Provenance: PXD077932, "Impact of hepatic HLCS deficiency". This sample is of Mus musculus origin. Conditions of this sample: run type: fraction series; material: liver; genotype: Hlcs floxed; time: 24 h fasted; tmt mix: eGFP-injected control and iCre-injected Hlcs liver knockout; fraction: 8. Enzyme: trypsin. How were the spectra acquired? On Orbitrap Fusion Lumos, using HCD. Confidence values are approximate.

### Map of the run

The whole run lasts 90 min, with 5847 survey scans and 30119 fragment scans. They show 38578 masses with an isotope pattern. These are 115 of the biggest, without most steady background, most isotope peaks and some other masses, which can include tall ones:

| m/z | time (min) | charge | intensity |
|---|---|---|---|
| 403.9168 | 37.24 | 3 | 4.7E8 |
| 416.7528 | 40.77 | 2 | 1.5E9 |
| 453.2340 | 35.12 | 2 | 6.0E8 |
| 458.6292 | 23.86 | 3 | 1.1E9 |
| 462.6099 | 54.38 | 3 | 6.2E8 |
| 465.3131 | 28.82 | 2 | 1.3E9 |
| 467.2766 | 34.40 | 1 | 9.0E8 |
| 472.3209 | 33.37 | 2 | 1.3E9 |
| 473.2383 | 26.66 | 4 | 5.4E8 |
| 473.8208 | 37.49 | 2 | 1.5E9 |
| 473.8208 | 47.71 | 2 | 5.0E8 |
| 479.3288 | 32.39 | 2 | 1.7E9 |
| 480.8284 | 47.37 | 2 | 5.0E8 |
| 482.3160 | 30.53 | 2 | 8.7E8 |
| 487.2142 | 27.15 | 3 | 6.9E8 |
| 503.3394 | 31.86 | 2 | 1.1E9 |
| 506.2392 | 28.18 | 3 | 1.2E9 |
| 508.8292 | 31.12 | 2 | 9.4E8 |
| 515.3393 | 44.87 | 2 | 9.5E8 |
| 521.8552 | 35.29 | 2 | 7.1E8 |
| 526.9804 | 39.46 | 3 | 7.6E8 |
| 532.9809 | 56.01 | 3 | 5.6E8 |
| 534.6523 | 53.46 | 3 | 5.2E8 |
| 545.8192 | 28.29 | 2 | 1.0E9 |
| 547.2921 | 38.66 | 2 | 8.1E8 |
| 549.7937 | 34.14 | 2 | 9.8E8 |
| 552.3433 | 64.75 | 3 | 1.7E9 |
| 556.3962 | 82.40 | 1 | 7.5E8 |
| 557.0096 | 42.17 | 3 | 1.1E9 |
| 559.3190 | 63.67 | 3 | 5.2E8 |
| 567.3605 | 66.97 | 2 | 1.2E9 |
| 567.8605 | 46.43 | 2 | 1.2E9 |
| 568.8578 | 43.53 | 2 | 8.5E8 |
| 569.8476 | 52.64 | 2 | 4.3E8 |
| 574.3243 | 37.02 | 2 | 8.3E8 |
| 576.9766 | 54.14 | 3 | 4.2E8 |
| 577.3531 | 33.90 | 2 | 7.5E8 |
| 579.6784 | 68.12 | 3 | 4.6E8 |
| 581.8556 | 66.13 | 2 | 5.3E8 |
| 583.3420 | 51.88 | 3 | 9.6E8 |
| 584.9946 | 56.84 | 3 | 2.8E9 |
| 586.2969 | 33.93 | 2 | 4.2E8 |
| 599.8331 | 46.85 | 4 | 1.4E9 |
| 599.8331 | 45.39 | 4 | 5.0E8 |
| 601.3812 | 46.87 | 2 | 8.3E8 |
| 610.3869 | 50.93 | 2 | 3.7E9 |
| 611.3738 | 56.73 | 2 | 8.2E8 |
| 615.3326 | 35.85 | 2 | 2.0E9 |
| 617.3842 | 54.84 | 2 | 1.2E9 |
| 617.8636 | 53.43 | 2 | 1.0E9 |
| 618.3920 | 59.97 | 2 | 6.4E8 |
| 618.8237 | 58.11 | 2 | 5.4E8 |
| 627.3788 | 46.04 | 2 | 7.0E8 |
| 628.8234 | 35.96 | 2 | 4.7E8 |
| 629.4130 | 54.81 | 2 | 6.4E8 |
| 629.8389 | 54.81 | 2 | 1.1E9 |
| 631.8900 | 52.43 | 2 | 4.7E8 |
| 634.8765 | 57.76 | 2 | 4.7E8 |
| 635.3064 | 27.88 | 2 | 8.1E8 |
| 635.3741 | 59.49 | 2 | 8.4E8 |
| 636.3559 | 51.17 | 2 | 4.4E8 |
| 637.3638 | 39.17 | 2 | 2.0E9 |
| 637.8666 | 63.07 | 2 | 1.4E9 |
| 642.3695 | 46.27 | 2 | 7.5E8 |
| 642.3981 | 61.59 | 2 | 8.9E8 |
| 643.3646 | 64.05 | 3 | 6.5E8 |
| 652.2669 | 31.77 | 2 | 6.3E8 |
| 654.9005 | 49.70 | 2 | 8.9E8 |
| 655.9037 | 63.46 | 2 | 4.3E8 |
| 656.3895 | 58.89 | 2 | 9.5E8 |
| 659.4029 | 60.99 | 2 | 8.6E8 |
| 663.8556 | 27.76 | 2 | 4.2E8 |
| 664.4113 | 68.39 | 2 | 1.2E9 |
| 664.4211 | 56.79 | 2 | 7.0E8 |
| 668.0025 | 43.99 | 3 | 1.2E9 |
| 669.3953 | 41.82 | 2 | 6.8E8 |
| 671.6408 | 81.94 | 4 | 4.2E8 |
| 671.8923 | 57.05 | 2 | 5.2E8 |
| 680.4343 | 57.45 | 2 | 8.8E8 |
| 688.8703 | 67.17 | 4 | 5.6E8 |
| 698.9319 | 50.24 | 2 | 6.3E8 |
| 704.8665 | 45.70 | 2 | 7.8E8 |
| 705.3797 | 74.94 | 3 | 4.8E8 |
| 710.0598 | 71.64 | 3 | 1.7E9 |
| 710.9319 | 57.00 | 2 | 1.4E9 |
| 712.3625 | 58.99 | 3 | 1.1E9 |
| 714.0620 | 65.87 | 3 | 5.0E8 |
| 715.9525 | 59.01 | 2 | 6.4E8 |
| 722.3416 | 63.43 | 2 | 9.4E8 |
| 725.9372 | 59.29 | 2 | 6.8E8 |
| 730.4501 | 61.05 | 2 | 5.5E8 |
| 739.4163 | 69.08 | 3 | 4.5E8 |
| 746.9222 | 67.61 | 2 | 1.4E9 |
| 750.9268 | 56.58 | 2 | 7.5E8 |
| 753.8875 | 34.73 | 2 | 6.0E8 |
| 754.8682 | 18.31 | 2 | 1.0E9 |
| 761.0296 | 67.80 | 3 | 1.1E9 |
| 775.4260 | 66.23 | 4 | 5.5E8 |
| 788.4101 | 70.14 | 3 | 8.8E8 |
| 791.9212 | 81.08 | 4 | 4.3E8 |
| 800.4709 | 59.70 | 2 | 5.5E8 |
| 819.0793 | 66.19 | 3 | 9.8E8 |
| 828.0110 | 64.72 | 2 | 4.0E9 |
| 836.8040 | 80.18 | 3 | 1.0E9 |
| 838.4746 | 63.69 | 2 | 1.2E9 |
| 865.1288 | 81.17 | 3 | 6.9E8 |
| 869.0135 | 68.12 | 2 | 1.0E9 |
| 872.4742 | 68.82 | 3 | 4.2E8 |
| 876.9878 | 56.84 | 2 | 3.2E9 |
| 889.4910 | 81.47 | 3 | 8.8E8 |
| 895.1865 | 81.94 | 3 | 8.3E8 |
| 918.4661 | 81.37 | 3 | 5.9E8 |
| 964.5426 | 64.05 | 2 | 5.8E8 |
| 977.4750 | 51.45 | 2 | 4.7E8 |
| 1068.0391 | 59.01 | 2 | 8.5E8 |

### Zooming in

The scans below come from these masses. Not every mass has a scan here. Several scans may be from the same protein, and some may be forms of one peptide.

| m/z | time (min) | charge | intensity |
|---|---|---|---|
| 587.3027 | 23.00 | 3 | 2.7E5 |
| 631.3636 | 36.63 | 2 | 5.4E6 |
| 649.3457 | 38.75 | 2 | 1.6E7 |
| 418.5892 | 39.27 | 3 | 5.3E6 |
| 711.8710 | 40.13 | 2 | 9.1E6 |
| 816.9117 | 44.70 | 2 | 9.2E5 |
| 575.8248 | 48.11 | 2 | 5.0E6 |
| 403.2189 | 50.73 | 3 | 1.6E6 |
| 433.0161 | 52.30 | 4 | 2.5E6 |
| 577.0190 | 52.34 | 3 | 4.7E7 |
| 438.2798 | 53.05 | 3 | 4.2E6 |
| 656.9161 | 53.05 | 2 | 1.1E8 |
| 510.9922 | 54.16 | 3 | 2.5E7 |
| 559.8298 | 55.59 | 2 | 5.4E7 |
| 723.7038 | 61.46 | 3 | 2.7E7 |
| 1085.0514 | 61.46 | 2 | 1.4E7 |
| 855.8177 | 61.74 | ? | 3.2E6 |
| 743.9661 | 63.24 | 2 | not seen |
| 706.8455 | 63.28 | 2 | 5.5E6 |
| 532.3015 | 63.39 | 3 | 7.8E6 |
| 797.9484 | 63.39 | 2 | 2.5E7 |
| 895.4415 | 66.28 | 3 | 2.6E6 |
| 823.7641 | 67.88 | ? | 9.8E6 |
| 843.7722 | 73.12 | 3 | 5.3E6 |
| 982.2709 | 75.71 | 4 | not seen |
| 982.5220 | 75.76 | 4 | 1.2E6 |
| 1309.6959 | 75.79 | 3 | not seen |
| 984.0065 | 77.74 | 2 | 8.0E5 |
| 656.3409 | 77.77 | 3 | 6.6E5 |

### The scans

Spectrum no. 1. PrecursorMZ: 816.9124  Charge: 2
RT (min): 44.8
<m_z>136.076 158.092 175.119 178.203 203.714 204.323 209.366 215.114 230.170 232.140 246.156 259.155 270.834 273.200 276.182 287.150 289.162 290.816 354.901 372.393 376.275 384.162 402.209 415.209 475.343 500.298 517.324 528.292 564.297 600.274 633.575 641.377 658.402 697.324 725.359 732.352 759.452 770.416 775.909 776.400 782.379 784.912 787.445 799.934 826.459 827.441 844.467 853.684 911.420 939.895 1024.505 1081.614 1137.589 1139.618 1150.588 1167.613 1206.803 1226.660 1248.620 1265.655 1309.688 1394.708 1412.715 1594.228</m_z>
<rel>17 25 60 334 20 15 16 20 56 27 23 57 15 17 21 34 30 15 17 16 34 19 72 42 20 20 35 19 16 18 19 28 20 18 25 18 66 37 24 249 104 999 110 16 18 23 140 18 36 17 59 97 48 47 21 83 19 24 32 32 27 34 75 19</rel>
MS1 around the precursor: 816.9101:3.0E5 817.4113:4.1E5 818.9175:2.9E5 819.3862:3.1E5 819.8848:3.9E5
Fragment matches:
  175.119 y1
  232.140 y2
  658.402 b5
  787.445 b6
  844.467 b7
  1167.613 b10
  158.092 y1-NH3
  215.114 y2-NH3
  402.209 y4-CH4SO
  725.359 y7-CH4SO
  782.379 y8-CH4SO
  911.420 y9-CH4SO
  1024.505 y10-CH4SO
  1137.589 y11-CH4SO
  1412.715 y13-CH4SO
  287.150 b2-NH3
  415.209 b3-NH3
  528.292 b4-NH3
  641.377 b5-NH3
  770.416 b6-NH3
  826.459 b7-H2O
  827.441 b7-NH3
  1150.588 b10-NH3
  1394.708 b13-CH4SO
  276.182 a2
  759.452 a6
  1139.618 a10
  784.912 p-CH4SO²⁺
Hits:
- RFQILEGPPESM[+15.9949]GR (probable, 90%)
Source protein: Rab GDP dissociation inhibitor alpha (Gdi1, P50396)

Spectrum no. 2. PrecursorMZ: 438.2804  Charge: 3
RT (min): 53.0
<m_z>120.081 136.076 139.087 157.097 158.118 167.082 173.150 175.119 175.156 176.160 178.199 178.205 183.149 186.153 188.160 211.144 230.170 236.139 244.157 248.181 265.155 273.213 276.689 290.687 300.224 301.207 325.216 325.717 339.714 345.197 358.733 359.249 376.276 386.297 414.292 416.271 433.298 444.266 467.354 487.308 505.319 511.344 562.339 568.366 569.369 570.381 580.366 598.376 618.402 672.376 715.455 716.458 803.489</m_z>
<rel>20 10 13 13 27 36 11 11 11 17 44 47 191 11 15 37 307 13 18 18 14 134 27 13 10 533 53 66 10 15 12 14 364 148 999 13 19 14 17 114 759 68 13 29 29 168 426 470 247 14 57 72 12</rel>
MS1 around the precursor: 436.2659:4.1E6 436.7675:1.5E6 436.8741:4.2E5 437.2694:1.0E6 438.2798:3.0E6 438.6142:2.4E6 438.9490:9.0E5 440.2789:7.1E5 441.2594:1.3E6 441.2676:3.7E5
Fragment matches:
  376.276 y1
  505.319 y2
  618.402 y3
  715.455 y4
  301.207 b1
  414.292 b2
  511.344 b3
  598.376 b4
  359.249 y1-NH3
  487.308 y2-H2O
  244.157 y2-H2O²⁺
  580.366 b4-H2O
  273.213 a1
  386.297 a2
  570.381 a4
  183.149 int. LP-CO
  211.144 int. LP
  230.170 cleaved tag
Hits:
- [+229.1629]-ALPSPIEK[+229.1629] (secure, 99%)
Source protein: Igh protein (Igh, Q58E56)

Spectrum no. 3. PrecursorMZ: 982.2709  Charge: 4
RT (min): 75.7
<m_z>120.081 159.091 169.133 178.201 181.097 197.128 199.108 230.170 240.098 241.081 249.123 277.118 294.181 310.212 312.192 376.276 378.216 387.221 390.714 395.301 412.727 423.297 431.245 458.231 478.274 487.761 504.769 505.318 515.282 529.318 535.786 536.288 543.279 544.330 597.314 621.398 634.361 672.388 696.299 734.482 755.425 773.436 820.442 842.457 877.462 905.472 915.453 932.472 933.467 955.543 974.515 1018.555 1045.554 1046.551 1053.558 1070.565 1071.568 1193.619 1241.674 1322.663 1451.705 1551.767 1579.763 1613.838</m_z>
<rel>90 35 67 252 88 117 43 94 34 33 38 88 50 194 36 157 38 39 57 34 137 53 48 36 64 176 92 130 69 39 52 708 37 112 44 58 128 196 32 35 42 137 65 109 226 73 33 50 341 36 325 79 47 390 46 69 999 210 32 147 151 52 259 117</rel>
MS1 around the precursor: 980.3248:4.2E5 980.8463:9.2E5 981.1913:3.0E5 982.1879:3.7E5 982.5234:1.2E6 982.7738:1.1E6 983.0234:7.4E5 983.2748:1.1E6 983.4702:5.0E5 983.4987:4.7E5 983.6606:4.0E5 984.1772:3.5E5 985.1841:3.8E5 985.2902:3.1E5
Fragment matches:
  376.276 y1
  505.318 y2
  634.361 y3
  820.442 y4
  877.462 y5
  974.515 y6
  487.761 y6²⁺
  1071.568 y7
  536.288 y7²⁺
  1241.674 y9
  1613.838 y13
  431.245 b3
  544.330 b4
  672.388 b5
  773.436 b6
  933.467 b7
  1046.551 b8
  1193.619 b9
  1322.663 b10
  1451.705 b11
  1579.763 b12
  1053.558 y7-H2O
  755.425 b6-H2O
  915.453 b7-H2O
  905.472 a7
  1018.555 a8
  1551.767 a12
  169.133 int. PV-CO
  181.097 int. PT-H2O
  197.128 int. PV
  199.108 int. PT
  249.123 int. FE-CO
  277.118 int. FE
  294.181 int. PTL-H2O
  310.212 int. LPV
  312.192 int. PTL
  423.297 int. LPVL
  543.279 int. PTSSGL
  621.398 int. PTLPVL
  696.299 int. PPGWEE
  120.081 imm(F)
  159.091 imm(W)
  230.170 cleaved tag
Hits:
- [+229.1629]-GGSLQTC[+57.0215]IFEEQPTLPVLLPTSSGLPPGWEEK[+229.1629] (secure, 99%)
Source protein: E3 ubiquitin-protein ligase NEDD4 (Nedd4, P46935)

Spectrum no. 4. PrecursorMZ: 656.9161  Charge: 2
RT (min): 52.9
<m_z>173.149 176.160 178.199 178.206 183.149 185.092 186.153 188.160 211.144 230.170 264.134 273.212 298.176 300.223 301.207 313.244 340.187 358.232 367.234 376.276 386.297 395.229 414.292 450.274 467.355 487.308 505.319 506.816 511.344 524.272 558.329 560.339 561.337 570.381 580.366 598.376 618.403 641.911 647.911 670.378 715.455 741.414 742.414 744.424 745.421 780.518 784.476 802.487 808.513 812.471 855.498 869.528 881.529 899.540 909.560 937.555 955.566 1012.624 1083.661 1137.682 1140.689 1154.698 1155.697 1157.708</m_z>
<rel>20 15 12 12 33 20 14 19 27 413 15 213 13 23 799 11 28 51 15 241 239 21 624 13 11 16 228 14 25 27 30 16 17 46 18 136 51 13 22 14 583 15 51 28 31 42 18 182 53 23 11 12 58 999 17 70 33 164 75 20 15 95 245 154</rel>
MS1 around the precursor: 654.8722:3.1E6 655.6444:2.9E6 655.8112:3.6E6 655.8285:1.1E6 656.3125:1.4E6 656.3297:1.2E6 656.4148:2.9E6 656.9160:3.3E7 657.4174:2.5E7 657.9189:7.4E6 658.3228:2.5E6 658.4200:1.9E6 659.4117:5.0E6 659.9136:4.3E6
Same neutral mass as scan 2, in a different charge state and at about the same time. Recurring here: that scan's b1, b2, b3, b4, y1, y2, y3 and y4.
Fragment matches:
  376.276 y1
  505.319 y2
  618.403 y3
  715.455 y4
  358.232 y4²⁺
  802.487 y5
  899.540 y6
  450.274 y6²⁺
  1012.624 y7
  506.816 y7²⁺
  301.207 b1
  414.292 b2
  511.344 b3
  598.376 b4
  808.513 b6
  937.555 b7
  487.308 y2-H2O
  784.476 y5-H2O
  881.529 y6-H2O
  580.366 b4-H2O
  273.212 a1
  386.297 a2
  570.381 a4
  780.518 a6
  909.560 a7
  647.911 p-H2O²⁺
  183.149 int. LP-CO
  185.092 int. PS
  211.144 int. LP
  298.176 int. LPS
  340.187 int. PIE
  395.229 int. LPSP
  524.272 int. PSPIE
  230.170 cleaved tag
Hits:
- [+229.1629]-ALPSPIEK[+229.1629] (secure, 99%)
Source protein: Igh protein (Igh, Q58E56)

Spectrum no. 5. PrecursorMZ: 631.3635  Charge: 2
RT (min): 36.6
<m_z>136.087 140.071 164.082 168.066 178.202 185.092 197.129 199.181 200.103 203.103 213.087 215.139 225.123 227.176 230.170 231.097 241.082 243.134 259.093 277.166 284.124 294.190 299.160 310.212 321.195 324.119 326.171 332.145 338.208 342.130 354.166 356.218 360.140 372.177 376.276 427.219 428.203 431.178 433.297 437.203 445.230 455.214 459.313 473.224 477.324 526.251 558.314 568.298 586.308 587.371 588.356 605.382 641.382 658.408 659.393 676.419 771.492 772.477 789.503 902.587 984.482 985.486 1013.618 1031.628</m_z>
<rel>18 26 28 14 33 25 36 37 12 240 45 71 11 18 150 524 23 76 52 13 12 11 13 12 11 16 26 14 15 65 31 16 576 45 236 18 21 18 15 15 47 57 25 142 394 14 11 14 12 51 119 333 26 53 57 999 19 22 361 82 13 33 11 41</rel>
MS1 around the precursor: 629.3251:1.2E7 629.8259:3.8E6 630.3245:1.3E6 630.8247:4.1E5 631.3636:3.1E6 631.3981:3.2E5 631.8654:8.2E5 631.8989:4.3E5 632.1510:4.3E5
Fragment matches:
  376.276 y1
  477.324 y2
  605.382 y3
  676.419 y4
  789.503 y5
  902.587 y6
  1031.628 y7
  231.097 b2
  360.140 b3
  473.224 b4
  586.308 b5
  459.313 y2-H2O
  587.371 y3-H2O
  588.356 y3-NH3
  658.408 y4-H2O
  659.393 y4-NH3
  771.492 y5-H2O
  772.477 y5-NH3
  1013.618 y7-H2O
  213.087 b2-H2O
  342.130 b3-H2O
  455.214 b4-H2O
  568.298 b5-H2O
  203.103 a2
  332.145 a3
  445.230 a4
  558.314 a5
  199.181 int. LI-CO
  200.103 int. AQ
  215.139 int. EL-CO
  225.123 int. EL-H2O
  227.176 int. LI
  241.082 int. EE-H2O
  243.134 int. EL
  259.093 int. EE
  338.208 int. ELI-H2O
  354.166 int. EEL-H2O
  356.218 int. ELI
  372.177 int. EEL
  230.170 cleaved tag
Hits:
- TEELIAQTK[+229.1629] (secure, 99%)
Source protein: Neurolysin, mitochondrial (Nln, Q91YP2)

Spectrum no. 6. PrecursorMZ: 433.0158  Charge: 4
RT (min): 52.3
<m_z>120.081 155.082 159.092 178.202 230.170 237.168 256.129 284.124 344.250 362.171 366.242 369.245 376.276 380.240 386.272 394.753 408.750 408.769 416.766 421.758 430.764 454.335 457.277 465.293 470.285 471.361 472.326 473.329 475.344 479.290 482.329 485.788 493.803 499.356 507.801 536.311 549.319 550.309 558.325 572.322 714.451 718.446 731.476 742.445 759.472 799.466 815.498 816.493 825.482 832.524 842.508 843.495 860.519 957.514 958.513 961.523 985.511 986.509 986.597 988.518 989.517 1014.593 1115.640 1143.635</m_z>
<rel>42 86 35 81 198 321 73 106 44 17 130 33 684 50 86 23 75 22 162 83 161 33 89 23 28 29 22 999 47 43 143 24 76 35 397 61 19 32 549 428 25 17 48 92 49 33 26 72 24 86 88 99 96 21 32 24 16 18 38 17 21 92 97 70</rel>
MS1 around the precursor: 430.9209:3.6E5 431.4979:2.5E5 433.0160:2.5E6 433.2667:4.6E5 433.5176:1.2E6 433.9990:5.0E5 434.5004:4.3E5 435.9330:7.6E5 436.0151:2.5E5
Fragment matches:
  376.276 y1
  473.329 y2
  237.168 y2²⁺
  485.788 y7²⁺
  386.272 b1
  499.356 b2
  759.472 b4
  380.240 b4²⁺
  860.519 b5
  430.764 b5²⁺
  479.290 b6²⁺
  1014.593 b7
  507.801 b7²⁺
  1143.635 b8
  572.322 b8²⁺
  1115.640 y8-H2O
  558.325 y8-H2O²⁺
  482.329 b2-NH3
  742.445 b4-NH3
  842.508 b5-H2O
  843.495 b5-NH3
  421.758 b5-H2O²⁺
  470.285 b6-H2O²⁺
  471.361 a2
  731.476 a4
  832.524 a5
  986.597 a7
  155.082 int. PG
  256.129 int. TPG
  284.124 int. PGE
  362.171 int. PYT
  230.170 cleaved tag
Hits:
- [+229.1629]-RIPYTPGEIPK[+229.1629] (secure, 99%)
Source protein: UDP-glucose 6-dehydrogenase (Ugdh, O70475)

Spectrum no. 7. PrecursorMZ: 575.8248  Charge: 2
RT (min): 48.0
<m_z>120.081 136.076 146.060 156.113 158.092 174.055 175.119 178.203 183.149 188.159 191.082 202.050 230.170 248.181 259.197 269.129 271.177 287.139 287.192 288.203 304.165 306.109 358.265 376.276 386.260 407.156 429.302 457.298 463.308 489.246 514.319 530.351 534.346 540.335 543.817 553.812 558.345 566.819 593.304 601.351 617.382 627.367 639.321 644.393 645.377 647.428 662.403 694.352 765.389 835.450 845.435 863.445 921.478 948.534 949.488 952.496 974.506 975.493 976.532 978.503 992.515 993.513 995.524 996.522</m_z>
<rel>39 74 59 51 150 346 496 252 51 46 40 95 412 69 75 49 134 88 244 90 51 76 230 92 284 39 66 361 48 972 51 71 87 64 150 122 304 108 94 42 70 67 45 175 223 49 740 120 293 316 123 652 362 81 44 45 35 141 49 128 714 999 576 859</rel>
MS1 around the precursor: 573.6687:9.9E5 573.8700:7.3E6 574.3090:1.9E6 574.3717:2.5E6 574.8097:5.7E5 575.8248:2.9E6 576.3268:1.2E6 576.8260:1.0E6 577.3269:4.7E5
Fragment matches:
  175.119 y1
  288.203 y2
  593.304 y4
  694.352 y5
  765.389 y6
  287.192 b1
  386.260 b2
  457.298 b3
  558.345 b4
  645.377 b5
  863.445 b6
  976.532 b7
  158.092 y1-NH3
  271.177 y2-NH3
  489.246 y3-NH3
  540.335 b4-H2O
  627.367 b5-H2O
  845.435 b6-H2O
  259.197 a1
  358.265 a2
  429.302 a3
  530.351 a4
  617.382 a5
  835.450 a6
  948.534 a7
  566.819 p-H2O²⁺
  407.156 int. TSW[+31.9898]
  230.170 cleaved tag
Hits:
- [+229.1629]-GVATSW[+31.9898]LR (probable, 90%)
Source protein: NADPH--cytochrome P450 reductase (Por, P37040)

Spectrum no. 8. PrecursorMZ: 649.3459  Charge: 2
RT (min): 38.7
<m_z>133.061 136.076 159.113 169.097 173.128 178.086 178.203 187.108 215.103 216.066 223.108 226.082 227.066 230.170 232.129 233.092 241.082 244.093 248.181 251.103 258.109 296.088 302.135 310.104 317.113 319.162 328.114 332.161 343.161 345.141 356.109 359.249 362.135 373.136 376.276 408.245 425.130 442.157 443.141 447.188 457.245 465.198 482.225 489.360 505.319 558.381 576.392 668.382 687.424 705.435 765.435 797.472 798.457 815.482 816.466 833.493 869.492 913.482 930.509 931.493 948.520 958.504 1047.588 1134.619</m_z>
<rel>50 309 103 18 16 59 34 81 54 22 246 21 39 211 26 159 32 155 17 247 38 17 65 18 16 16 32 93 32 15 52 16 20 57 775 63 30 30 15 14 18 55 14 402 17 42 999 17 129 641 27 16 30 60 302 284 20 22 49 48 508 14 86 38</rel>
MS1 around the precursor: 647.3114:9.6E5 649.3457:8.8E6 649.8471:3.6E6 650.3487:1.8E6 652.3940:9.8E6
Fragment matches:
  376.276 y1
  489.360 y2
  576.392 y3
  705.435 y4
  833.493 y5
  948.520 y6
  1047.588 y7
  1134.619 y8
  251.103 b2
  465.198 b4
  359.249 y1-NH3
  558.381 y3-H2O
  687.424 y4-H2O
  815.482 y5-H2O
  816.466 y5-NH3
  408.245 y5-H2O²⁺
  930.509 y6-H2O
  931.493 y6-NH3
  233.092 b2-H2O
  332.161 b3-H2O
  447.188 b4-H2O
  223.108 a2
  159.113 int. SV-CO
  169.097 int. SV-H2O
  187.108 int. SV
  215.103 int. VD
  244.093 int. DQ
  258.109 int. QE
  302.135 int. SVD
  343.161 int. VDQ
  345.141 int. QES
  373.136 int. DQE
  136.076 imm(Y)
  230.170 cleaved tag
Hits:
- YSVDQESLK[+229.1629] (secure, 99%)
Source protein: Neurolysin, mitochondrial (Nln, Q91YP2)

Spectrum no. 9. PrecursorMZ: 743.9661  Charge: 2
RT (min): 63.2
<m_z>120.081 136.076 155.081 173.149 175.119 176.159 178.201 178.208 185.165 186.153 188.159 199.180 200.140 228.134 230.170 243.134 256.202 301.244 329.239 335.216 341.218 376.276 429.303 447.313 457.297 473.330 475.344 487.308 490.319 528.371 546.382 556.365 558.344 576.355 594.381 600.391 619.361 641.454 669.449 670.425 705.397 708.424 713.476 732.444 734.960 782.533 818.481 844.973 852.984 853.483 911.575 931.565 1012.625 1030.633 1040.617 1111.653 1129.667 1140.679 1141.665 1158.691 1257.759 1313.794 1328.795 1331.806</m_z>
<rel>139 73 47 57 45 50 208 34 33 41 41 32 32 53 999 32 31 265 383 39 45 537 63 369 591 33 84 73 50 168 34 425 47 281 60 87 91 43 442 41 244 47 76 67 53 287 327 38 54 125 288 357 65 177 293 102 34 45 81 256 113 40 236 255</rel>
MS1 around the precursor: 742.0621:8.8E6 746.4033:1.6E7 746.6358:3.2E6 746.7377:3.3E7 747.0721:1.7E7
Fragment matches:
  376.276 y1
  447.313 y2
  576.355 y3
  705.397 y4
  818.481 y5
  931.565 y6
  1030.633 y7
  1158.691 y8
  329.239 b1
  457.297 b2
  556.365 b3
  669.449 b4
  782.533 b5
  911.575 b6
  1040.617 b7
  1111.653 b8
  558.344 y3-H2O
  1012.625 y7-H2O
  1140.679 y8-H2O
  1141.665 y8-NH3
  301.244 a1
  429.303 a2
  528.371 a3
  641.454 a4
  734.960 p-H2O²⁺
  200.140 int. QV-CO
  228.134 int. QV
  243.134 int. LE
  341.218 int. QVL
  230.170 cleaved tag
Hits:
- [+229.1629]-VQVLLEEAK[+229.1629] (secure, 99%)
Source protein: Cysteine--tRNA ligase, cytoplasmic (Cars1, Q9ER72)

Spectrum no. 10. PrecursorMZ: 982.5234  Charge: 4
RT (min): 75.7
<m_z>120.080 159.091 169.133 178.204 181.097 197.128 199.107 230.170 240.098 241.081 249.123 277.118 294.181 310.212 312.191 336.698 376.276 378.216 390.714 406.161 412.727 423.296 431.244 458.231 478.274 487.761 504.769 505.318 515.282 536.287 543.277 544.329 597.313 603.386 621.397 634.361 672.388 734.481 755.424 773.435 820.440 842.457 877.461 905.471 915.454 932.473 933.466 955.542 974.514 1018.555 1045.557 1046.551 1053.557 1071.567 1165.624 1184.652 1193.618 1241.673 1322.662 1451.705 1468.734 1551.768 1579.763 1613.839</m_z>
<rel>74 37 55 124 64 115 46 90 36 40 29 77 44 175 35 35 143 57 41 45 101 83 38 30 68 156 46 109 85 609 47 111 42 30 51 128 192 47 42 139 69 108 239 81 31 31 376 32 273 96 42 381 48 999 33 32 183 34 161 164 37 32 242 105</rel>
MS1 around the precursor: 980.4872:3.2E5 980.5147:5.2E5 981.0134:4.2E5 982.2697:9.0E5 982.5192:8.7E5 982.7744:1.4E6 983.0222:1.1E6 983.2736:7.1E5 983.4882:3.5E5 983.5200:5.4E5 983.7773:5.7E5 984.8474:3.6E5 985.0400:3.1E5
Fragment matches:
  376.276 y1
  505.318 y2
  634.361 y3
  820.440 y4
  877.461 y5
  974.514 y6
  487.761 y6²⁺
  1071.567 y7
  536.287 y7²⁺
  1184.652 y8
  1241.673 y9
  1613.839 y13
  431.244 b3
  544.329 b4
  672.388 b5
  773.435 b6
  933.466 b7
  1046.551 b8
  1193.618 b9
  1322.662 b10
  1451.705 b11
  1579.763 b12
  1053.557 y7-H2O
  755.424 b6-H2O
  915.454 b7-H2O
  905.471 a7
  1018.555 a8
  1165.624 a9
  1551.768 a12
  169.133 int. PV-CO
  181.097 int. PT-H2O
  197.128 int. PV
  199.107 int. PT
  249.123 int. FE-CO
  277.118 int. FE
  294.181 int. PTL-H2O
  310.212 int. LPV
  312.191 int. PTL
  406.161 int. FEE
  423.296 int. LPVL
  543.277 int. PTSSGL
  621.397 int. PTLPVL
  120.080 imm(F)
  159.091 imm(W)
  230.170 cleaved tag
Hits:
- [+229.1629]-GGSLQTC[+57.0215]IFEEQPTLPVLLPTSSGLPPGWEEK[+229.1629] with an M+1 precursor (secure, 99%)
Source protein: E3 ubiquitin-protein ligase NEDD4 (Nedd4, P46935)

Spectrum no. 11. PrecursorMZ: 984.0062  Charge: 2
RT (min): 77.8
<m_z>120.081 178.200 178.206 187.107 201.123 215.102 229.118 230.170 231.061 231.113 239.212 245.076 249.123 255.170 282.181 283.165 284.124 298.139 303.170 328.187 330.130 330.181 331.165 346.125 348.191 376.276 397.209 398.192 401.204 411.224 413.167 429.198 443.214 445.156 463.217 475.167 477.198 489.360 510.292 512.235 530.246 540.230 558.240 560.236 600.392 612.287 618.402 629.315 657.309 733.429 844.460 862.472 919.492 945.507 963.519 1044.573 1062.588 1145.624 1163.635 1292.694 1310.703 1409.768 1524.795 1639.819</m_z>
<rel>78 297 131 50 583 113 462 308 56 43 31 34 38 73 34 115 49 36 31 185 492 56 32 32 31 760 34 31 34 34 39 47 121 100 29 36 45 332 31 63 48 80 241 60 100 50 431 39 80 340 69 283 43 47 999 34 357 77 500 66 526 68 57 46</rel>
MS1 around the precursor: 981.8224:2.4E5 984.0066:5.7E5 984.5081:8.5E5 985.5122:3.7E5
Fragment matches:
  376.276 y1
  489.360 y2
  618.402 y3
  733.429 y4
  862.472 y5
  963.519 y6
  1062.588 y7
  1163.635 y8
  1310.703 y9
  1409.768 y10
  1524.795 y11
  1639.819 y12
  229.118 b2
  328.187 b3
  443.214 b4
  558.240 b5
  657.309 b6
  600.392 y3-H2O
  844.460 y5-H2O
  945.507 y6-H2O
  1044.573 y7-H2O
  1145.624 y8-H2O
  1292.694 y9-H2O
  540.230 b5-H2O
  201.123 a2
  530.246 a5
  629.315 a6
  187.107 int. VD-CO
  215.102 int. VD
  231.061 int. DD
  231.113 int. FT-H2O
  245.076 int. ED
  249.123 int. FT
  330.130 int. VDD
  330.181 int. VFT-H2O
  346.125 int. TED
  348.191 int. VFT
  429.198 int. VDDV
  463.217 int. DVFT
  475.167 int. TEDE
  477.198 int. DDVF
  120.081 imm(F)
  230.170 cleaved tag
Hits:
- DLVDDVFTVTEDEIK[+229.1629] (secure, 99%)
Source protein: Serine racemase (Srr, Q9QZX7)

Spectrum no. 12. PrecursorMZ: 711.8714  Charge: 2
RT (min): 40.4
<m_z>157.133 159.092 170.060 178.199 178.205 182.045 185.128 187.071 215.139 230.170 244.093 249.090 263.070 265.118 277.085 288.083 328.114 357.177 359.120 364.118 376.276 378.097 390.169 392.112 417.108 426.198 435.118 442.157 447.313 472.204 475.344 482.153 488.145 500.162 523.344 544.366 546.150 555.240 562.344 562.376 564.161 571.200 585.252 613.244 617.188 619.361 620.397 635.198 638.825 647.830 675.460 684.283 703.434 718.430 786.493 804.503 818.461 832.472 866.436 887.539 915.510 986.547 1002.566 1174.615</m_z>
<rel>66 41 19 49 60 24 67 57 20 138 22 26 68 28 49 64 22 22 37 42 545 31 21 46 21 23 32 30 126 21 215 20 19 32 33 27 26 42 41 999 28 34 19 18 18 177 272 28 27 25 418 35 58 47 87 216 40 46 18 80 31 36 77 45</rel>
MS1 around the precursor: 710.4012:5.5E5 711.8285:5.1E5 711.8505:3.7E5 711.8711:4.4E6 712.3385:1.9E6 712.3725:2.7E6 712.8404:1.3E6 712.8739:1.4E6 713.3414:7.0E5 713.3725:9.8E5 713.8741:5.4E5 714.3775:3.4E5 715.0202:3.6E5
Fragment matches:
  376.276 y1
  475.344 y2
  562.376 y3
  675.460 y4
  804.503 y5
  185.128 b2
  357.177 b4
  472.204 b5
  544.366 y3-H2O
  786.493 y5-H2O
  887.539 y6-CH4SO
  1002.566 y7-CH4SO
  1174.615 y9-CH4SO
  555.240 b6-CH4SO
  684.283 b7-CH4SO
  157.133 a2
  244.093 int. AGD
  249.090 int. M[+15.9949]E-CO
  263.070 int. DM[+15.9949]
  277.085 int. M[+15.9949]E
  288.083 int. GDD
  359.120 int. AGDD
  378.097 int. DDM[+15.9949]
  390.169 int. M[+15.9949]EI
  392.112 int. DM[+15.9949]E
  435.118 int. GDDM[+15.9949]
  230.170 cleaved tag
Hits:
- LAGDDM[+15.9949]EISVK[+229.1629] (secure, 99%)
Source protein: Calpain-1 catalytic subunit (Capn1, O35350)

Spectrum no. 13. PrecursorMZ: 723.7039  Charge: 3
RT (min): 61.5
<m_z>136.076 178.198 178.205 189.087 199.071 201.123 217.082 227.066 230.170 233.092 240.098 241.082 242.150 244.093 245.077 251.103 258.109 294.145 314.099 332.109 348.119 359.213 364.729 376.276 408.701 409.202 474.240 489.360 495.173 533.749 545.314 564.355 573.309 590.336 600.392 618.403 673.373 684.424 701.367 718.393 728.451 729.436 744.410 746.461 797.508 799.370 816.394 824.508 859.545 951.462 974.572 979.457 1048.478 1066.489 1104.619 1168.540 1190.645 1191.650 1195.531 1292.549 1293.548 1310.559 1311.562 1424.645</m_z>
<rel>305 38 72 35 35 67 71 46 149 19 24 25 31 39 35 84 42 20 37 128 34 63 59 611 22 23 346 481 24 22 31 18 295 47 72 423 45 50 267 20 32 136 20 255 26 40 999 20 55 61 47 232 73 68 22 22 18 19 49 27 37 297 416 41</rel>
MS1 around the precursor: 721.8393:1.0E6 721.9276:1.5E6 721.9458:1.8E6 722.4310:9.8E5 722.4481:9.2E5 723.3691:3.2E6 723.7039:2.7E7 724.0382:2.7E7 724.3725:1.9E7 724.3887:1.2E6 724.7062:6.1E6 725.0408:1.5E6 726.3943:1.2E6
Fragment matches:
  376.276 y1
  489.360 y2
  618.403 y3
  746.461 y4
  859.545 y5
  974.572 y6
  1190.645 y8
  359.213 b1
  474.240 b2
  573.309 b3
  701.367 b4
  816.394 b5
  979.457 b6
  1066.489 b7
  1195.531 b8
  1310.559 b9
  600.392 y3-H2O
  728.451 y4-H2O
  729.436 y4-NH3
  364.729 y4-H2O²⁺
  799.370 b5-NH3
  1048.478 b7-H2O
  1292.549 b9-H2O
  545.314 a3
  673.373 a4
  951.462 a6
  189.087 int. SE-CO
  199.071 int. SE-H2O
  217.082 int. SE
  227.066 int. ED-H2O
  233.092 int. YS-H2O
  240.098 int. QE-H2O
  242.150 int. LQ
  244.093 int. QD
  245.077 int. ED
  251.103 int. YS
  258.109 int. QE
  314.099 int. SED-H2O
  332.109 int. SED
  495.173 int. DYSE
  136.076 imm(Y)
  230.170 cleaved tag
  1191.650 y8 isotope
  1293.548 b9-H2O isotope
  1311.562 b9 isotope
Hits:
- [+229.1629]-EDVQDYSEDLQEIK[+229.1629] (secure, 99%)
Source protein: Mitochondrial proton/calcium exchanger protein (Letm1, Q9Z2I0)

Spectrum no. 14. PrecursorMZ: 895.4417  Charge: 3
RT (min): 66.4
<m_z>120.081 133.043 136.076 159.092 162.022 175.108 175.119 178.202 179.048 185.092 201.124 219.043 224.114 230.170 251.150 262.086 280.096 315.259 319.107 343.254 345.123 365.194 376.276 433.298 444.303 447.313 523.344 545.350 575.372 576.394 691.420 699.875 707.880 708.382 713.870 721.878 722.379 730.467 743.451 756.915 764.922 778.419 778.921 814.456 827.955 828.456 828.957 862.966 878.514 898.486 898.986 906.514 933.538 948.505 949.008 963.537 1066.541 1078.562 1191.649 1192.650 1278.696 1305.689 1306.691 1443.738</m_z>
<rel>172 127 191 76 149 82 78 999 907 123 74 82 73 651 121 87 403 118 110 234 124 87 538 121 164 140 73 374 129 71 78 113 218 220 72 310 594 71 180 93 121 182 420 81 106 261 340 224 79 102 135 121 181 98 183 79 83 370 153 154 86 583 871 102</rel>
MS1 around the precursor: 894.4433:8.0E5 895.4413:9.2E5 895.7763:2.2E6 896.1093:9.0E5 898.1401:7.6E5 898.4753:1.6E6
Fragment matches:
  179.048 y1
  280.096 y2
  343.254 b1
  444.303 b2
  545.350 b3
  743.451 b5
  906.514 b6
  963.537 b7
  1078.562 b8
  1191.649 b9
  1305.689 b10
  721.878 b11²⁺
  778.419 b12²⁺
  827.955 b13²⁺
  262.086 y2-H2O
  948.505 b16-H2O²⁺
  949.008 b16-NH3²⁺
  315.259 a1
  878.514 a6
  365.194 int. LNH
  133.043 imm(C(cam))
  136.076 imm(Y)
  230.170 cleaved tag
  1192.650 b9 isotope
  1306.691 b10 isotope
Hits:
- [+229.1629]-LTTPTYGDLNHLVSATM[+15.9949]SGVTTC[+57.0215] (secure, 99%)
Source protein: Tubulin beta-4B chain (Tubb4b, P68372) (or a close relative)

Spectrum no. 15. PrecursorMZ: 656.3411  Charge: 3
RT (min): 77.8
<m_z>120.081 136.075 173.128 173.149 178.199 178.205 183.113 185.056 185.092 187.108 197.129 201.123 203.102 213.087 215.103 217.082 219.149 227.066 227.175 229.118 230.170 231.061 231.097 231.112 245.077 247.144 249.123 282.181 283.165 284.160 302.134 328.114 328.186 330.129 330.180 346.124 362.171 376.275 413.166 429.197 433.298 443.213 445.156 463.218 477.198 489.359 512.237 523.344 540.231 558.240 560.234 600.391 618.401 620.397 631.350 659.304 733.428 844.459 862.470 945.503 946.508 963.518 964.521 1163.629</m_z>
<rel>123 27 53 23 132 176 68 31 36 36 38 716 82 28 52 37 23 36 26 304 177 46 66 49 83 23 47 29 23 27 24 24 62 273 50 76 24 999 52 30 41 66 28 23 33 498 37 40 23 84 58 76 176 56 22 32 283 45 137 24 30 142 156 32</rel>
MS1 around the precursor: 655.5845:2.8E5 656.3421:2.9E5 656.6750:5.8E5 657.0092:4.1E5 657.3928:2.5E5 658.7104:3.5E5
The same neutral mass as scan 11, at another charge and at about the same time. Recurring here: scan 11's b5, y1, y2, y3, y4, y5, y6 and y8.
Fragment matches:
  376.275 y1
  489.359 y2
  618.401 y3
  733.428 y4
  862.470 y5
  963.518 y6
  1163.629 y8
  229.118 b2
  328.186 b3
  443.213 b4
  558.240 b5
  600.391 y3-H2O
  844.459 y5-H2O
  945.503 y6-H2O
  540.231 b5-H2O
  201.123 a2
  187.108 int. VD-CO
  203.102 int. TE-CO
  213.087 int. TE-H2O
  215.103 int. VD
  217.082 int. ED-CO
  219.149 int. VF-CO
  227.066 int. ED-H2O
  231.061 int. DD
  231.097 int. TE
  231.112 int. FT-H2O
  245.077 int. ED
  247.144 int. VF
  249.123 int. FT
  328.114 int. TED-H2O
  330.129 int. VDD
  346.124 int. TED
  362.171 int. DVF
  429.197 int. VDDV
  463.218 int. DVFT
  477.198 int. DDVF
  120.081 imm(F)
  230.170 cleaved tag
  964.521 y6 isotope
Hits:
- DLVDDVFTVTEDEIK[+229.1629] (secure, 99%)
Source protein: Serine racemase (Srr, Q9QZX7)

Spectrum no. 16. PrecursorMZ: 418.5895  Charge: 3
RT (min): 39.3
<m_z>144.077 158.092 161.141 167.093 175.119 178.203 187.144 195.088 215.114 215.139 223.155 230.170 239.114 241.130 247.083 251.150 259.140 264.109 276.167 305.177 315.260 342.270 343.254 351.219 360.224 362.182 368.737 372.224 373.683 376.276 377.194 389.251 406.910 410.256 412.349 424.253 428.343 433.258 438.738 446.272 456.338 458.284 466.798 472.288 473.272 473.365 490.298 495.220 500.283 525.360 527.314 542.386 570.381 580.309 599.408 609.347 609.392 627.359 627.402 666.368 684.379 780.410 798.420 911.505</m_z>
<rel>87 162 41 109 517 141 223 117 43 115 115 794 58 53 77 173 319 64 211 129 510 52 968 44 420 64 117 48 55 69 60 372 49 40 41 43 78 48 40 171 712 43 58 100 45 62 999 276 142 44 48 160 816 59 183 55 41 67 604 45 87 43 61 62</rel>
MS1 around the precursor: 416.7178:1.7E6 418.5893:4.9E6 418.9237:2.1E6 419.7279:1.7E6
Fragment matches:
  175.119 y1
  276.167 y2
  389.251 y3
  490.298 y4
  627.359 y5
  684.379 y6
  798.420 y7
  911.505 y8
  343.254 b1
  456.338 b2
  570.381 b3
  627.402 b4
  433.258 b6²⁺
  158.092 y1-NH3
  259.140 y2-NH3
  372.224 y3-NH3
  472.288 y4-H2O
  473.272 y4-NH3
  609.347 y5-H2O
  305.177 y5-H2O²⁺
  666.368 y6-H2O
  780.410 y7-H2O
  609.392 b4-H2O
  424.253 b6-H2O²⁺
  315.260 a1
  428.343 a2
  542.386 a3
  599.408 a4
  167.093 int. GH-CO
  187.144 int. TL-CO
  195.088 int. GH
  215.139 int. TL
  239.114 int. HT
  230.170 cleaved tag
Hits:
- [+229.1629]-ILNGHTLTR (secure, 99%)
Source protein: Mitochondrial proton/calcium exchanger protein (Letm1, Q9Z2I0)

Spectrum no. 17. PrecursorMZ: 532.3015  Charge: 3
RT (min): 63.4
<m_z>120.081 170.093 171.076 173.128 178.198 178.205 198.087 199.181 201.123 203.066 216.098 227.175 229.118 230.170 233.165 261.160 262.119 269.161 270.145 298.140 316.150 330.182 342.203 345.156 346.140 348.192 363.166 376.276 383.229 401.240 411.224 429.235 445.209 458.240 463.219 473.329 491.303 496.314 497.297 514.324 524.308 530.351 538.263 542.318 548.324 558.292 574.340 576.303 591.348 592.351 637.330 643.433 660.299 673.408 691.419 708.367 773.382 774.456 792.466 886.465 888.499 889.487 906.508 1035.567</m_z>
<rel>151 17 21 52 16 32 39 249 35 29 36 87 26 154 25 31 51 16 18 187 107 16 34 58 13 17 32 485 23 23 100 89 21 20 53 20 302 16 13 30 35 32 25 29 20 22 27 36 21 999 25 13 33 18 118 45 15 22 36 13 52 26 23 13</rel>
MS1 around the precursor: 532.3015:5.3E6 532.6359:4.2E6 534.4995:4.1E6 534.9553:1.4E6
Fragment matches:
  376.276 y1
  491.303 y2
  592.351 y3
  691.419 y4
  792.466 y5
  906.508 y6
  227.175 b2
  342.203 b3
  429.235 b4
  542.318 b5
  574.340 y3-H2O
  673.408 y4-H2O
  774.456 y5-H2O
  888.499 y6-H2O
  889.487 y6-NH3
  1035.567 y7-H2O
  411.224 b4-H2O
  524.308 b5-H2O
  886.465 b8-H2O
  199.181 a2
  401.240 a4
  514.324 a5
  173.128 int. SL-CO
  198.087 int. NT-H2O
  201.123 int. SL
  203.066 int. DS
  216.098 int. NT
  229.118 int. ID
  233.165 int. LF-CO
  261.160 int. LF
  262.119 int. FN
  298.140 int. IDS-H2O
  316.150 int. IDS
  330.182 int. SLF-H2O
  345.156 int. FNT-H2O
  348.192 int. SLF
  363.166 int. FNT
  463.219 int. DSLF
  120.081 imm(F)
  230.170 cleaved tag
Hits:
- IIDSLFNTVTDK[+229.1629] (secure, 99%)
Source protein: UDP-glucose 6-dehydrogenase (Ugdh, O70475)

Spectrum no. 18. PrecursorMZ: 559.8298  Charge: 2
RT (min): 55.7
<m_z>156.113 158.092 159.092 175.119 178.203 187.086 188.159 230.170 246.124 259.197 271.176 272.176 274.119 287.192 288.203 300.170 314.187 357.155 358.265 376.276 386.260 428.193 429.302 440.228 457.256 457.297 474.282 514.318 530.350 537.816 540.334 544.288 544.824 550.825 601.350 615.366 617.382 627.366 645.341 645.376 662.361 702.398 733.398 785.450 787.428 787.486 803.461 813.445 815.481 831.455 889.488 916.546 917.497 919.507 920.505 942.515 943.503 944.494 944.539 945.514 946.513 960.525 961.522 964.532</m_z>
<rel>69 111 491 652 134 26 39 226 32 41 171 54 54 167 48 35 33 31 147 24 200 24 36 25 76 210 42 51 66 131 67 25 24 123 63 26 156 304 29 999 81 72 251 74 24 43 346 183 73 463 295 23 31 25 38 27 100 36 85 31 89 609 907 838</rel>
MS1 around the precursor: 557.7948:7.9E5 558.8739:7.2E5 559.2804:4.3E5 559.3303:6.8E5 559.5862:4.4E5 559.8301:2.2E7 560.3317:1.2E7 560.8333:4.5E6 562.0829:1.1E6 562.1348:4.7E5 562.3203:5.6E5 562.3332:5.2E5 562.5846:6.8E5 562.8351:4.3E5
Compared with scan 7, this peptide measures about 31.99 Da lighter. The peaks in common include that scan's b1, b2, b3, b5, y1 and y2. Moved by the same mass: scan 7's b6 to 831.455, b7 to 944.539, y5 to 662.361, y6 to 733.398.
Fragment matches:
  175.119 y1
  288.203 y2
  474.282 y3
  662.361 y5
  733.398 y6
  287.192 b1
  386.260 b2
  457.297 b3
  645.376 b5
  831.455 b6
  944.539 b7
  158.092 y1-NH3
  271.176 y2-NH3
  457.256 y3-NH3
  544.288 y4-NH3
  645.341 y5-NH3
  540.334 b4-H2O
  627.366 b5-H2O
  813.445 b6-H2O
  259.197 a1
  358.265 a2
  429.302 a3
  617.382 a5
  803.461 a6
  916.546 a7
  550.825 p-H2O²⁺
  246.124 int. SW-CO
  272.176 int. WL-CO
  274.119 int. SW
  300.170 int. WL
  159.092 imm(W)
  230.170 cleaved tag
Hits:
- [+229.1629]-GVATSWLR (secure, 99%)
Source protein: NADPH--cytochrome P450 reductase (Por, P37040)

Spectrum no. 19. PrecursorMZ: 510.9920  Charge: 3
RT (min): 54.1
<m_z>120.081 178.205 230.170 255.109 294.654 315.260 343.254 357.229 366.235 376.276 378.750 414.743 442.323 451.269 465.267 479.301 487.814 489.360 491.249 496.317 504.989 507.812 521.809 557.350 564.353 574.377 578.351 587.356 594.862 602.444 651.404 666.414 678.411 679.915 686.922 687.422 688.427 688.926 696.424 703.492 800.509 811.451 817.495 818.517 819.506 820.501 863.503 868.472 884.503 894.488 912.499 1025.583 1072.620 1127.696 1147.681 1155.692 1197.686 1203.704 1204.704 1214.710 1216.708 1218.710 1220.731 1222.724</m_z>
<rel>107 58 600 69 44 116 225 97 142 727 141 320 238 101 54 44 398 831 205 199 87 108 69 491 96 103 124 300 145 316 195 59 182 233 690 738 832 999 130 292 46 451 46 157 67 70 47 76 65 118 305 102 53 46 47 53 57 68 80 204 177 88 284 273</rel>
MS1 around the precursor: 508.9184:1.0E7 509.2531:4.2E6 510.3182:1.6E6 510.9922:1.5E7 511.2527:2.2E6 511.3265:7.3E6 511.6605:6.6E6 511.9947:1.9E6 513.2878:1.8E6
Fragment matches:
  376.276 y1
  489.360 y2
  602.444 y3
  703.492 y4
  818.517 y5
  487.814 y6²⁺
  594.862 y8²⁺
  343.254 b1
  442.323 b2
  557.350 b3
  357.229 b4²⁺
  414.743 b5²⁺
  465.267 b6²⁺
  521.809 b7²⁺
  1155.692 b8
  578.351 b8²⁺
  800.509 y5-H2O
  479.301 y6-NH3²⁺
  1072.620 y7-NH3
  696.424 b4-NH3
  811.451 b5-NH3
  912.499 b6-NH3
  1025.583 b7-NH3
  315.260 a1
  1127.696 a8
  504.989 p-H2O³⁺
  230.170 cleaved tag
Hits:
- [+229.1629]-LVDRDTLLK[+229.1629] (secure, 99%)
Source protein: Cysteine--tRNA ligase, cytoplasmic (Cars1, Q9ER72)

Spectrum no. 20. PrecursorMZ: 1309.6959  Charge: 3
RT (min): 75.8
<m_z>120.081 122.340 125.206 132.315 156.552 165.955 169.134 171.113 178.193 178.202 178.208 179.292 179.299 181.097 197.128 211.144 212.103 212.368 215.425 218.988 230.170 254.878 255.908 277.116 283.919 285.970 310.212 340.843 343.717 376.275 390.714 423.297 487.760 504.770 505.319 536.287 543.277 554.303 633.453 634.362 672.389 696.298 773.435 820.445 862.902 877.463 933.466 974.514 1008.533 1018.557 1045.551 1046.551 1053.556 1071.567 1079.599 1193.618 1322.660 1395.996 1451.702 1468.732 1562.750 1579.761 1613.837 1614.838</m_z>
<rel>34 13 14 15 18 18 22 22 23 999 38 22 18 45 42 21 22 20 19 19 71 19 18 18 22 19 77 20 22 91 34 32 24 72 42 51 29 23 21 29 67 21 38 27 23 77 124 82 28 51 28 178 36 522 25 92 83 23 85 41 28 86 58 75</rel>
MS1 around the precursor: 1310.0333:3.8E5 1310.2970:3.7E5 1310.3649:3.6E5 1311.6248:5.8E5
Fragment matches:
  376.275 y1
  505.319 y2
  634.362 y3
  820.445 y4
  877.463 y5
  974.514 y6
  487.760 y6²⁺
  1071.567 y7
  536.287 y7²⁺
  1613.837 y13
  672.389 b5
  773.435 b6
  933.466 b7
  1046.551 b8
  1193.618 b9
  1322.660 b10
  1451.702 b11
  1579.761 b12
  1053.556 y7-H2O
  1018.557 a8
  169.134 int. PV-CO
  171.113 int. GL
  197.128 int. PV
  211.144 int. LP
  277.116 int. FE
  310.212 int. LPV
  423.297 int. LPVL
  543.277 int. PTSSGL
  696.298 int. PPGWEE
  120.081 imm(F)
  230.170 cleaved tag
  1614.838 y13 isotope
Hits:
- [+229.1629]-GGSLQTC[+57.0215]IFEEQPTLPVLLPTSSGLPPGWEEK[+229.1629] with an M+1 precursor (secure, 99%)
Source protein: E3 ubiquitin-protein ligase NEDD4 (Nedd4, P46935)

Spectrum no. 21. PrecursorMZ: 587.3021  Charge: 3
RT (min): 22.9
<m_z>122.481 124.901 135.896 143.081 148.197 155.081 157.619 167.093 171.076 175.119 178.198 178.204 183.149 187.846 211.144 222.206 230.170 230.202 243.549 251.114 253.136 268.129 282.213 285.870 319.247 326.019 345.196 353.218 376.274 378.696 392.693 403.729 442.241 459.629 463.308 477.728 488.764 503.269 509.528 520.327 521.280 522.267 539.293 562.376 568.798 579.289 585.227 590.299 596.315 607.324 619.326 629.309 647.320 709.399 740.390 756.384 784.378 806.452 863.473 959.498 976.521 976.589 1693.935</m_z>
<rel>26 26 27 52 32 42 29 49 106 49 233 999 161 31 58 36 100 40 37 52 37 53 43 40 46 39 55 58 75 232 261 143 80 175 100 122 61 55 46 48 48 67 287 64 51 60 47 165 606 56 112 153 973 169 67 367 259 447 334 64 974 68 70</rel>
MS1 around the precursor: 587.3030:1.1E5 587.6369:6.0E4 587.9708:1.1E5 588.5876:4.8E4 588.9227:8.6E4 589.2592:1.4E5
Fragment matches:
  175.119 y1
  442.241 y4
  539.293 y5
  596.315 y6
  709.399 y7
  806.452 y8
  403.729 y8²⁺
  863.473 y9
  976.521 y10
  488.764 y10²⁺
  345.196 b1
  503.269 b3
  590.299 b4
  647.320 b5
  784.378 b6
  392.693 b6²⁺
  477.728 b8²⁺
  522.267 y5-NH3
  579.289 y6-NH3
  959.498 y10-NH3
  619.326 a5
  756.384 a6
  143.081 int. P[+15.9949]G-CO
  155.081 int. GP
  171.076 int. P[+15.9949]G
  183.149 int. PI-CO
  211.144 int. PI
  251.114 int. HP[+15.9949]
  268.129 int. P[+15.9949]GP
  230.170 cleaved tag
Hits:
- [+229.1629]-DGTSGHP[+15.9949]GPIGPP[+15.9949]GPR (favoured, 70%)
Source protein: Collagen alpha-1(III) chain (Col3a1, P08121), if the peptide is right

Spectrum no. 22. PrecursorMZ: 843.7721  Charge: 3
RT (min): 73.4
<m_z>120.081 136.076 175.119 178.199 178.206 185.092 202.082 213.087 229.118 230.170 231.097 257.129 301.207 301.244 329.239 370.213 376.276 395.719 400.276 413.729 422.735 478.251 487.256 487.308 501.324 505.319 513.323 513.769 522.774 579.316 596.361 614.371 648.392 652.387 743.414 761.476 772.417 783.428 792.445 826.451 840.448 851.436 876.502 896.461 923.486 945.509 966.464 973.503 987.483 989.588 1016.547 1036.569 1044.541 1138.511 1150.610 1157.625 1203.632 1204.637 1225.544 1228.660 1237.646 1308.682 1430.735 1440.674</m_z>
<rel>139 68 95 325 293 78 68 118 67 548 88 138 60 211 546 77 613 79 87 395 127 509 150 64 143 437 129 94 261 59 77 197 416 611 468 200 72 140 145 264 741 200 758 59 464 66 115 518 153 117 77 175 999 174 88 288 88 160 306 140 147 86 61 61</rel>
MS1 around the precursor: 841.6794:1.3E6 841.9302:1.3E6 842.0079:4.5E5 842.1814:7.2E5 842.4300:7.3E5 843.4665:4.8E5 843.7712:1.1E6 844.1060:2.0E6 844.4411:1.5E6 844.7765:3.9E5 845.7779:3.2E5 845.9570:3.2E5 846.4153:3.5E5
Fragment matches:
  376.276 y1
  505.319 y2
  652.387 y3
  783.428 y4
  840.448 y5
  987.483 y6
  329.239 b1
  513.323 b3
  614.371 b4
  743.414 b5
  973.503 b7
  1044.541 b8
  1157.625 b9
  1228.660 b10
  487.308 y2-H2O
  923.486 y6-CH4SO
  1036.569 y7-CH4SO
  1150.610 y8-CH4SO
  1237.646 y9-CH4SO
  1308.682 y10-CH4SO
  596.361 b4-H2O
  826.451 b6-H2O
  301.244 a1
  945.509 a7
  1016.547 a8
  185.092 int. PS
  202.082 int. SN
  213.087 int. TE-H2O
  231.097 int. TE
  120.081 imm(F)
  230.170 cleaved tag
Hits:
- [+229.1629]-VPSTETEALASNLM[+15.9949]GMFEK[+229.1629] (secure, 99%)
Source protein: Rab GDP dissociation inhibitor alpha (Gdi1, P50396)
Looks chimeric with: [+229.1629]-AVTFIDLTTLSGDDTFSNVQR, charge 3, m/z 843.77; its peaks: y1 175.119, b2 400.276, b3 501.324, b4 648.392, b5 761.476, y7 851.436, b6 876.502, y8 966.464, b7 989.588, y10 1138.511, y11 1225.544

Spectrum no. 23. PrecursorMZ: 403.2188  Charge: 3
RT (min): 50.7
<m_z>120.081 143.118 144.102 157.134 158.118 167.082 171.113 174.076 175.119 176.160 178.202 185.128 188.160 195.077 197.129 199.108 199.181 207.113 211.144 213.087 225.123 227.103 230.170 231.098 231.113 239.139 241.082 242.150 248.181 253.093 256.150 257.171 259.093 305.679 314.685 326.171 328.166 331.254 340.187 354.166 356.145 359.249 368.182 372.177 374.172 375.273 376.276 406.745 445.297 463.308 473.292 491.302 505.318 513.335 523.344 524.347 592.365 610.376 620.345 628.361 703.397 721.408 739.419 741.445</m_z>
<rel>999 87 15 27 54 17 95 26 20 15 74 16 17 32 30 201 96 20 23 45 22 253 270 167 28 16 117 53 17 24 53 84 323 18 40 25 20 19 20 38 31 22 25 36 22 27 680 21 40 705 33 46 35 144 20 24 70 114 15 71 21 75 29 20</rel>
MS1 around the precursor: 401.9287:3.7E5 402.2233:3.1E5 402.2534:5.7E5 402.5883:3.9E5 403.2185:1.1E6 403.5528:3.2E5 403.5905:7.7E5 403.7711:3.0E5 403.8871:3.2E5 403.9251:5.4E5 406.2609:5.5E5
Fragment matches:
  376.276 y1
  463.308 y2
  610.376 y3
  739.419 y4
  259.093 b2
  372.177 b3
  359.249 y1-NH3
  445.297 y2-H2O
  592.365 y3-H2O
  721.408 y4-H2O
  241.082 b2-H2O
  354.166 b3-H2O
  231.098 a2
  199.108 int. PE-CO
  211.144 int. IP
  227.103 int. PE
  340.187 int. EIP
  374.172 int. PEF
  120.081 imm(F)
  230.170 cleaved tag
Hits:
- EEIPEFSK[+229.1629] (secure, 99%)
Source protein: NADPH--cytochrome P450 reductase (Por, P37040)

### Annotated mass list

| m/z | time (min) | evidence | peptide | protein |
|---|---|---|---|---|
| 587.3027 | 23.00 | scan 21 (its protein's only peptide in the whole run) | [+229.1629]-DGTSGHP[+15.9949]GPIGPP[+15.9949]GPR (uncertain) | Col3a1, if the peptide is right (rests on one peptide) |
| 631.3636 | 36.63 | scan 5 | TEELIAQTK[+229.1629] | Nln |
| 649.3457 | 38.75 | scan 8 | YSVDQESLK[+229.1629] | Nln |
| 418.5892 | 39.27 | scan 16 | [+229.1629]-ILNGHTLTR | Letm1 |
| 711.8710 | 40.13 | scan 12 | LAGDDM[+15.9949]EISVK[+229.1629] | Capn1 |
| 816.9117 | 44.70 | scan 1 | RFQILEGPPESM[+15.9949]GR | Gdi1 |
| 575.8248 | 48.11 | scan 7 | [+229.1629]-GVATSW[+31.9898]LR | Por |
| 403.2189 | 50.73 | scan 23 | EEIPEFSK[+229.1629] | Por |
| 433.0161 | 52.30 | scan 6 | [+229.1629]-RIPYTPGEIPK[+229.1629] | Ugdh |
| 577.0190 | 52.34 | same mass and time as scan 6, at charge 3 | [+229.1629]-RIPYTPGEIPK[+229.1629] | Ugdh |
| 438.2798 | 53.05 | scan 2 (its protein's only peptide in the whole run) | [+229.1629]-ALPSPIEK[+229.1629] | Igh (rests on one peptide) |
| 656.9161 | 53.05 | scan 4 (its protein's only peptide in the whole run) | [+229.1629]-ALPSPIEK[+229.1629] | Igh (rests on one peptide) |
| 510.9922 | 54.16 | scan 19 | [+229.1629]-LVDRDTLLK[+229.1629] | Cars1 |
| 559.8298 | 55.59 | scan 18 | [+229.1629]-GVATSWLR | Por |
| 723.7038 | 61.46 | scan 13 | [+229.1629]-EDVQDYSEDLQEIK[+229.1629] | Letm1 |
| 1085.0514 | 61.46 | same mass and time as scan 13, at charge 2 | [+229.1629]-EDVQDYSEDLQEIK[+229.1629] | Letm1 |
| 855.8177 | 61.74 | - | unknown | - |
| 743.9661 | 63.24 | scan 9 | [+229.1629]-VQVLLEEAK[+229.1629] | Cars1 |
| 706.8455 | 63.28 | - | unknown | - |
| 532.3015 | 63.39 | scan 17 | IIDSLFNTVTDK[+229.1629] | Ugdh |
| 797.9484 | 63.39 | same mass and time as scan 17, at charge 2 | IIDSLFNTVTDK[+229.1629] | Ugdh |
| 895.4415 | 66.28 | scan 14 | [+229.1629]-LTTPTYGDLNHLVSATM[+15.9949]SGVTTC[+57.0215] | Tubb4b (or a close relative) |
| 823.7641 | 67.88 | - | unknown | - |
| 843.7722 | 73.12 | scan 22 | [+229.1629]-VPSTETEALASNLM[+15.9949]GMFEK[+229.1629] | Gdi1 |
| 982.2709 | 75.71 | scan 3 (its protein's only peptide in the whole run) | [+229.1629]-GGSLQTC[+57.0215]IFEEQPTLPVLLPTSSGLPPGWEEK[+229.1629] | Nedd4 (rests on one peptide) |
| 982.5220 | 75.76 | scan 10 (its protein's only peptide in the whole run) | [+229.1629]-GGSLQTC[+57.0215]IFEEQPTLPVLLPTSSGLPPGWEEK[+229.1629] with an M+1 precursor | Nedd4 (rests on one peptide) |
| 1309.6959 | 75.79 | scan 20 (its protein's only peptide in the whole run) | [+229.1629]-GGSLQTC[+57.0215]IFEEQPTLPVLLPTSSGLPPGWEEK[+229.1629] with an M+1 precursor | Nedd4 (rests on one peptide) |
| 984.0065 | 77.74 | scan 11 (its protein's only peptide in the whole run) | DLVDDVFTVTEDEIK[+229.1629] | Srr (rests on one peptide) |
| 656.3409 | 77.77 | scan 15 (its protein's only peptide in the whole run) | DLVDDVFTVTEDEIK[+229.1629] | Srr (rests on one peptide) |

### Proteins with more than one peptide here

- Scans 1 and 22: 2 peptides of Rab GDP dissociation inhibitor alpha (Gdi1, P50396). These scans cover residues 55-68 and 119-137 of its 447 residues.
- Scans 5 and 8: 2 peptides of Neurolysin, mitochondrial (Nln, Q91YP2). These scans cover residues 61-69 and 373-381 of its 704 residues.
- Scans 6 and 17: 2 peptides of UDP-glucose 6-dehydrogenase (Ugdh, O70475). These scans cover residues 318-329 and 470-480 of its 493 residues.
- Scans 7, 18 and 23: 2 peptides of NADPH--cytochrome P450 reductase (Por, P37040). These scans cover residues 49-56 and 488-495 of its 678 residues.
- Scans 9 and 19: 2 peptides of Cysteine--tRNA ligase, cytoplasmic (Cars1, Q9ER72). These scans cover residues 266-274 and 724-732 of its 831 residues.
- Scans 13 and 16: 2 peptides of Mitochondrial proton/calcium exchanger protein (Letm1, Q9Z2I0). These scans cover residues 184-192 and 573-586 of its 738 residues.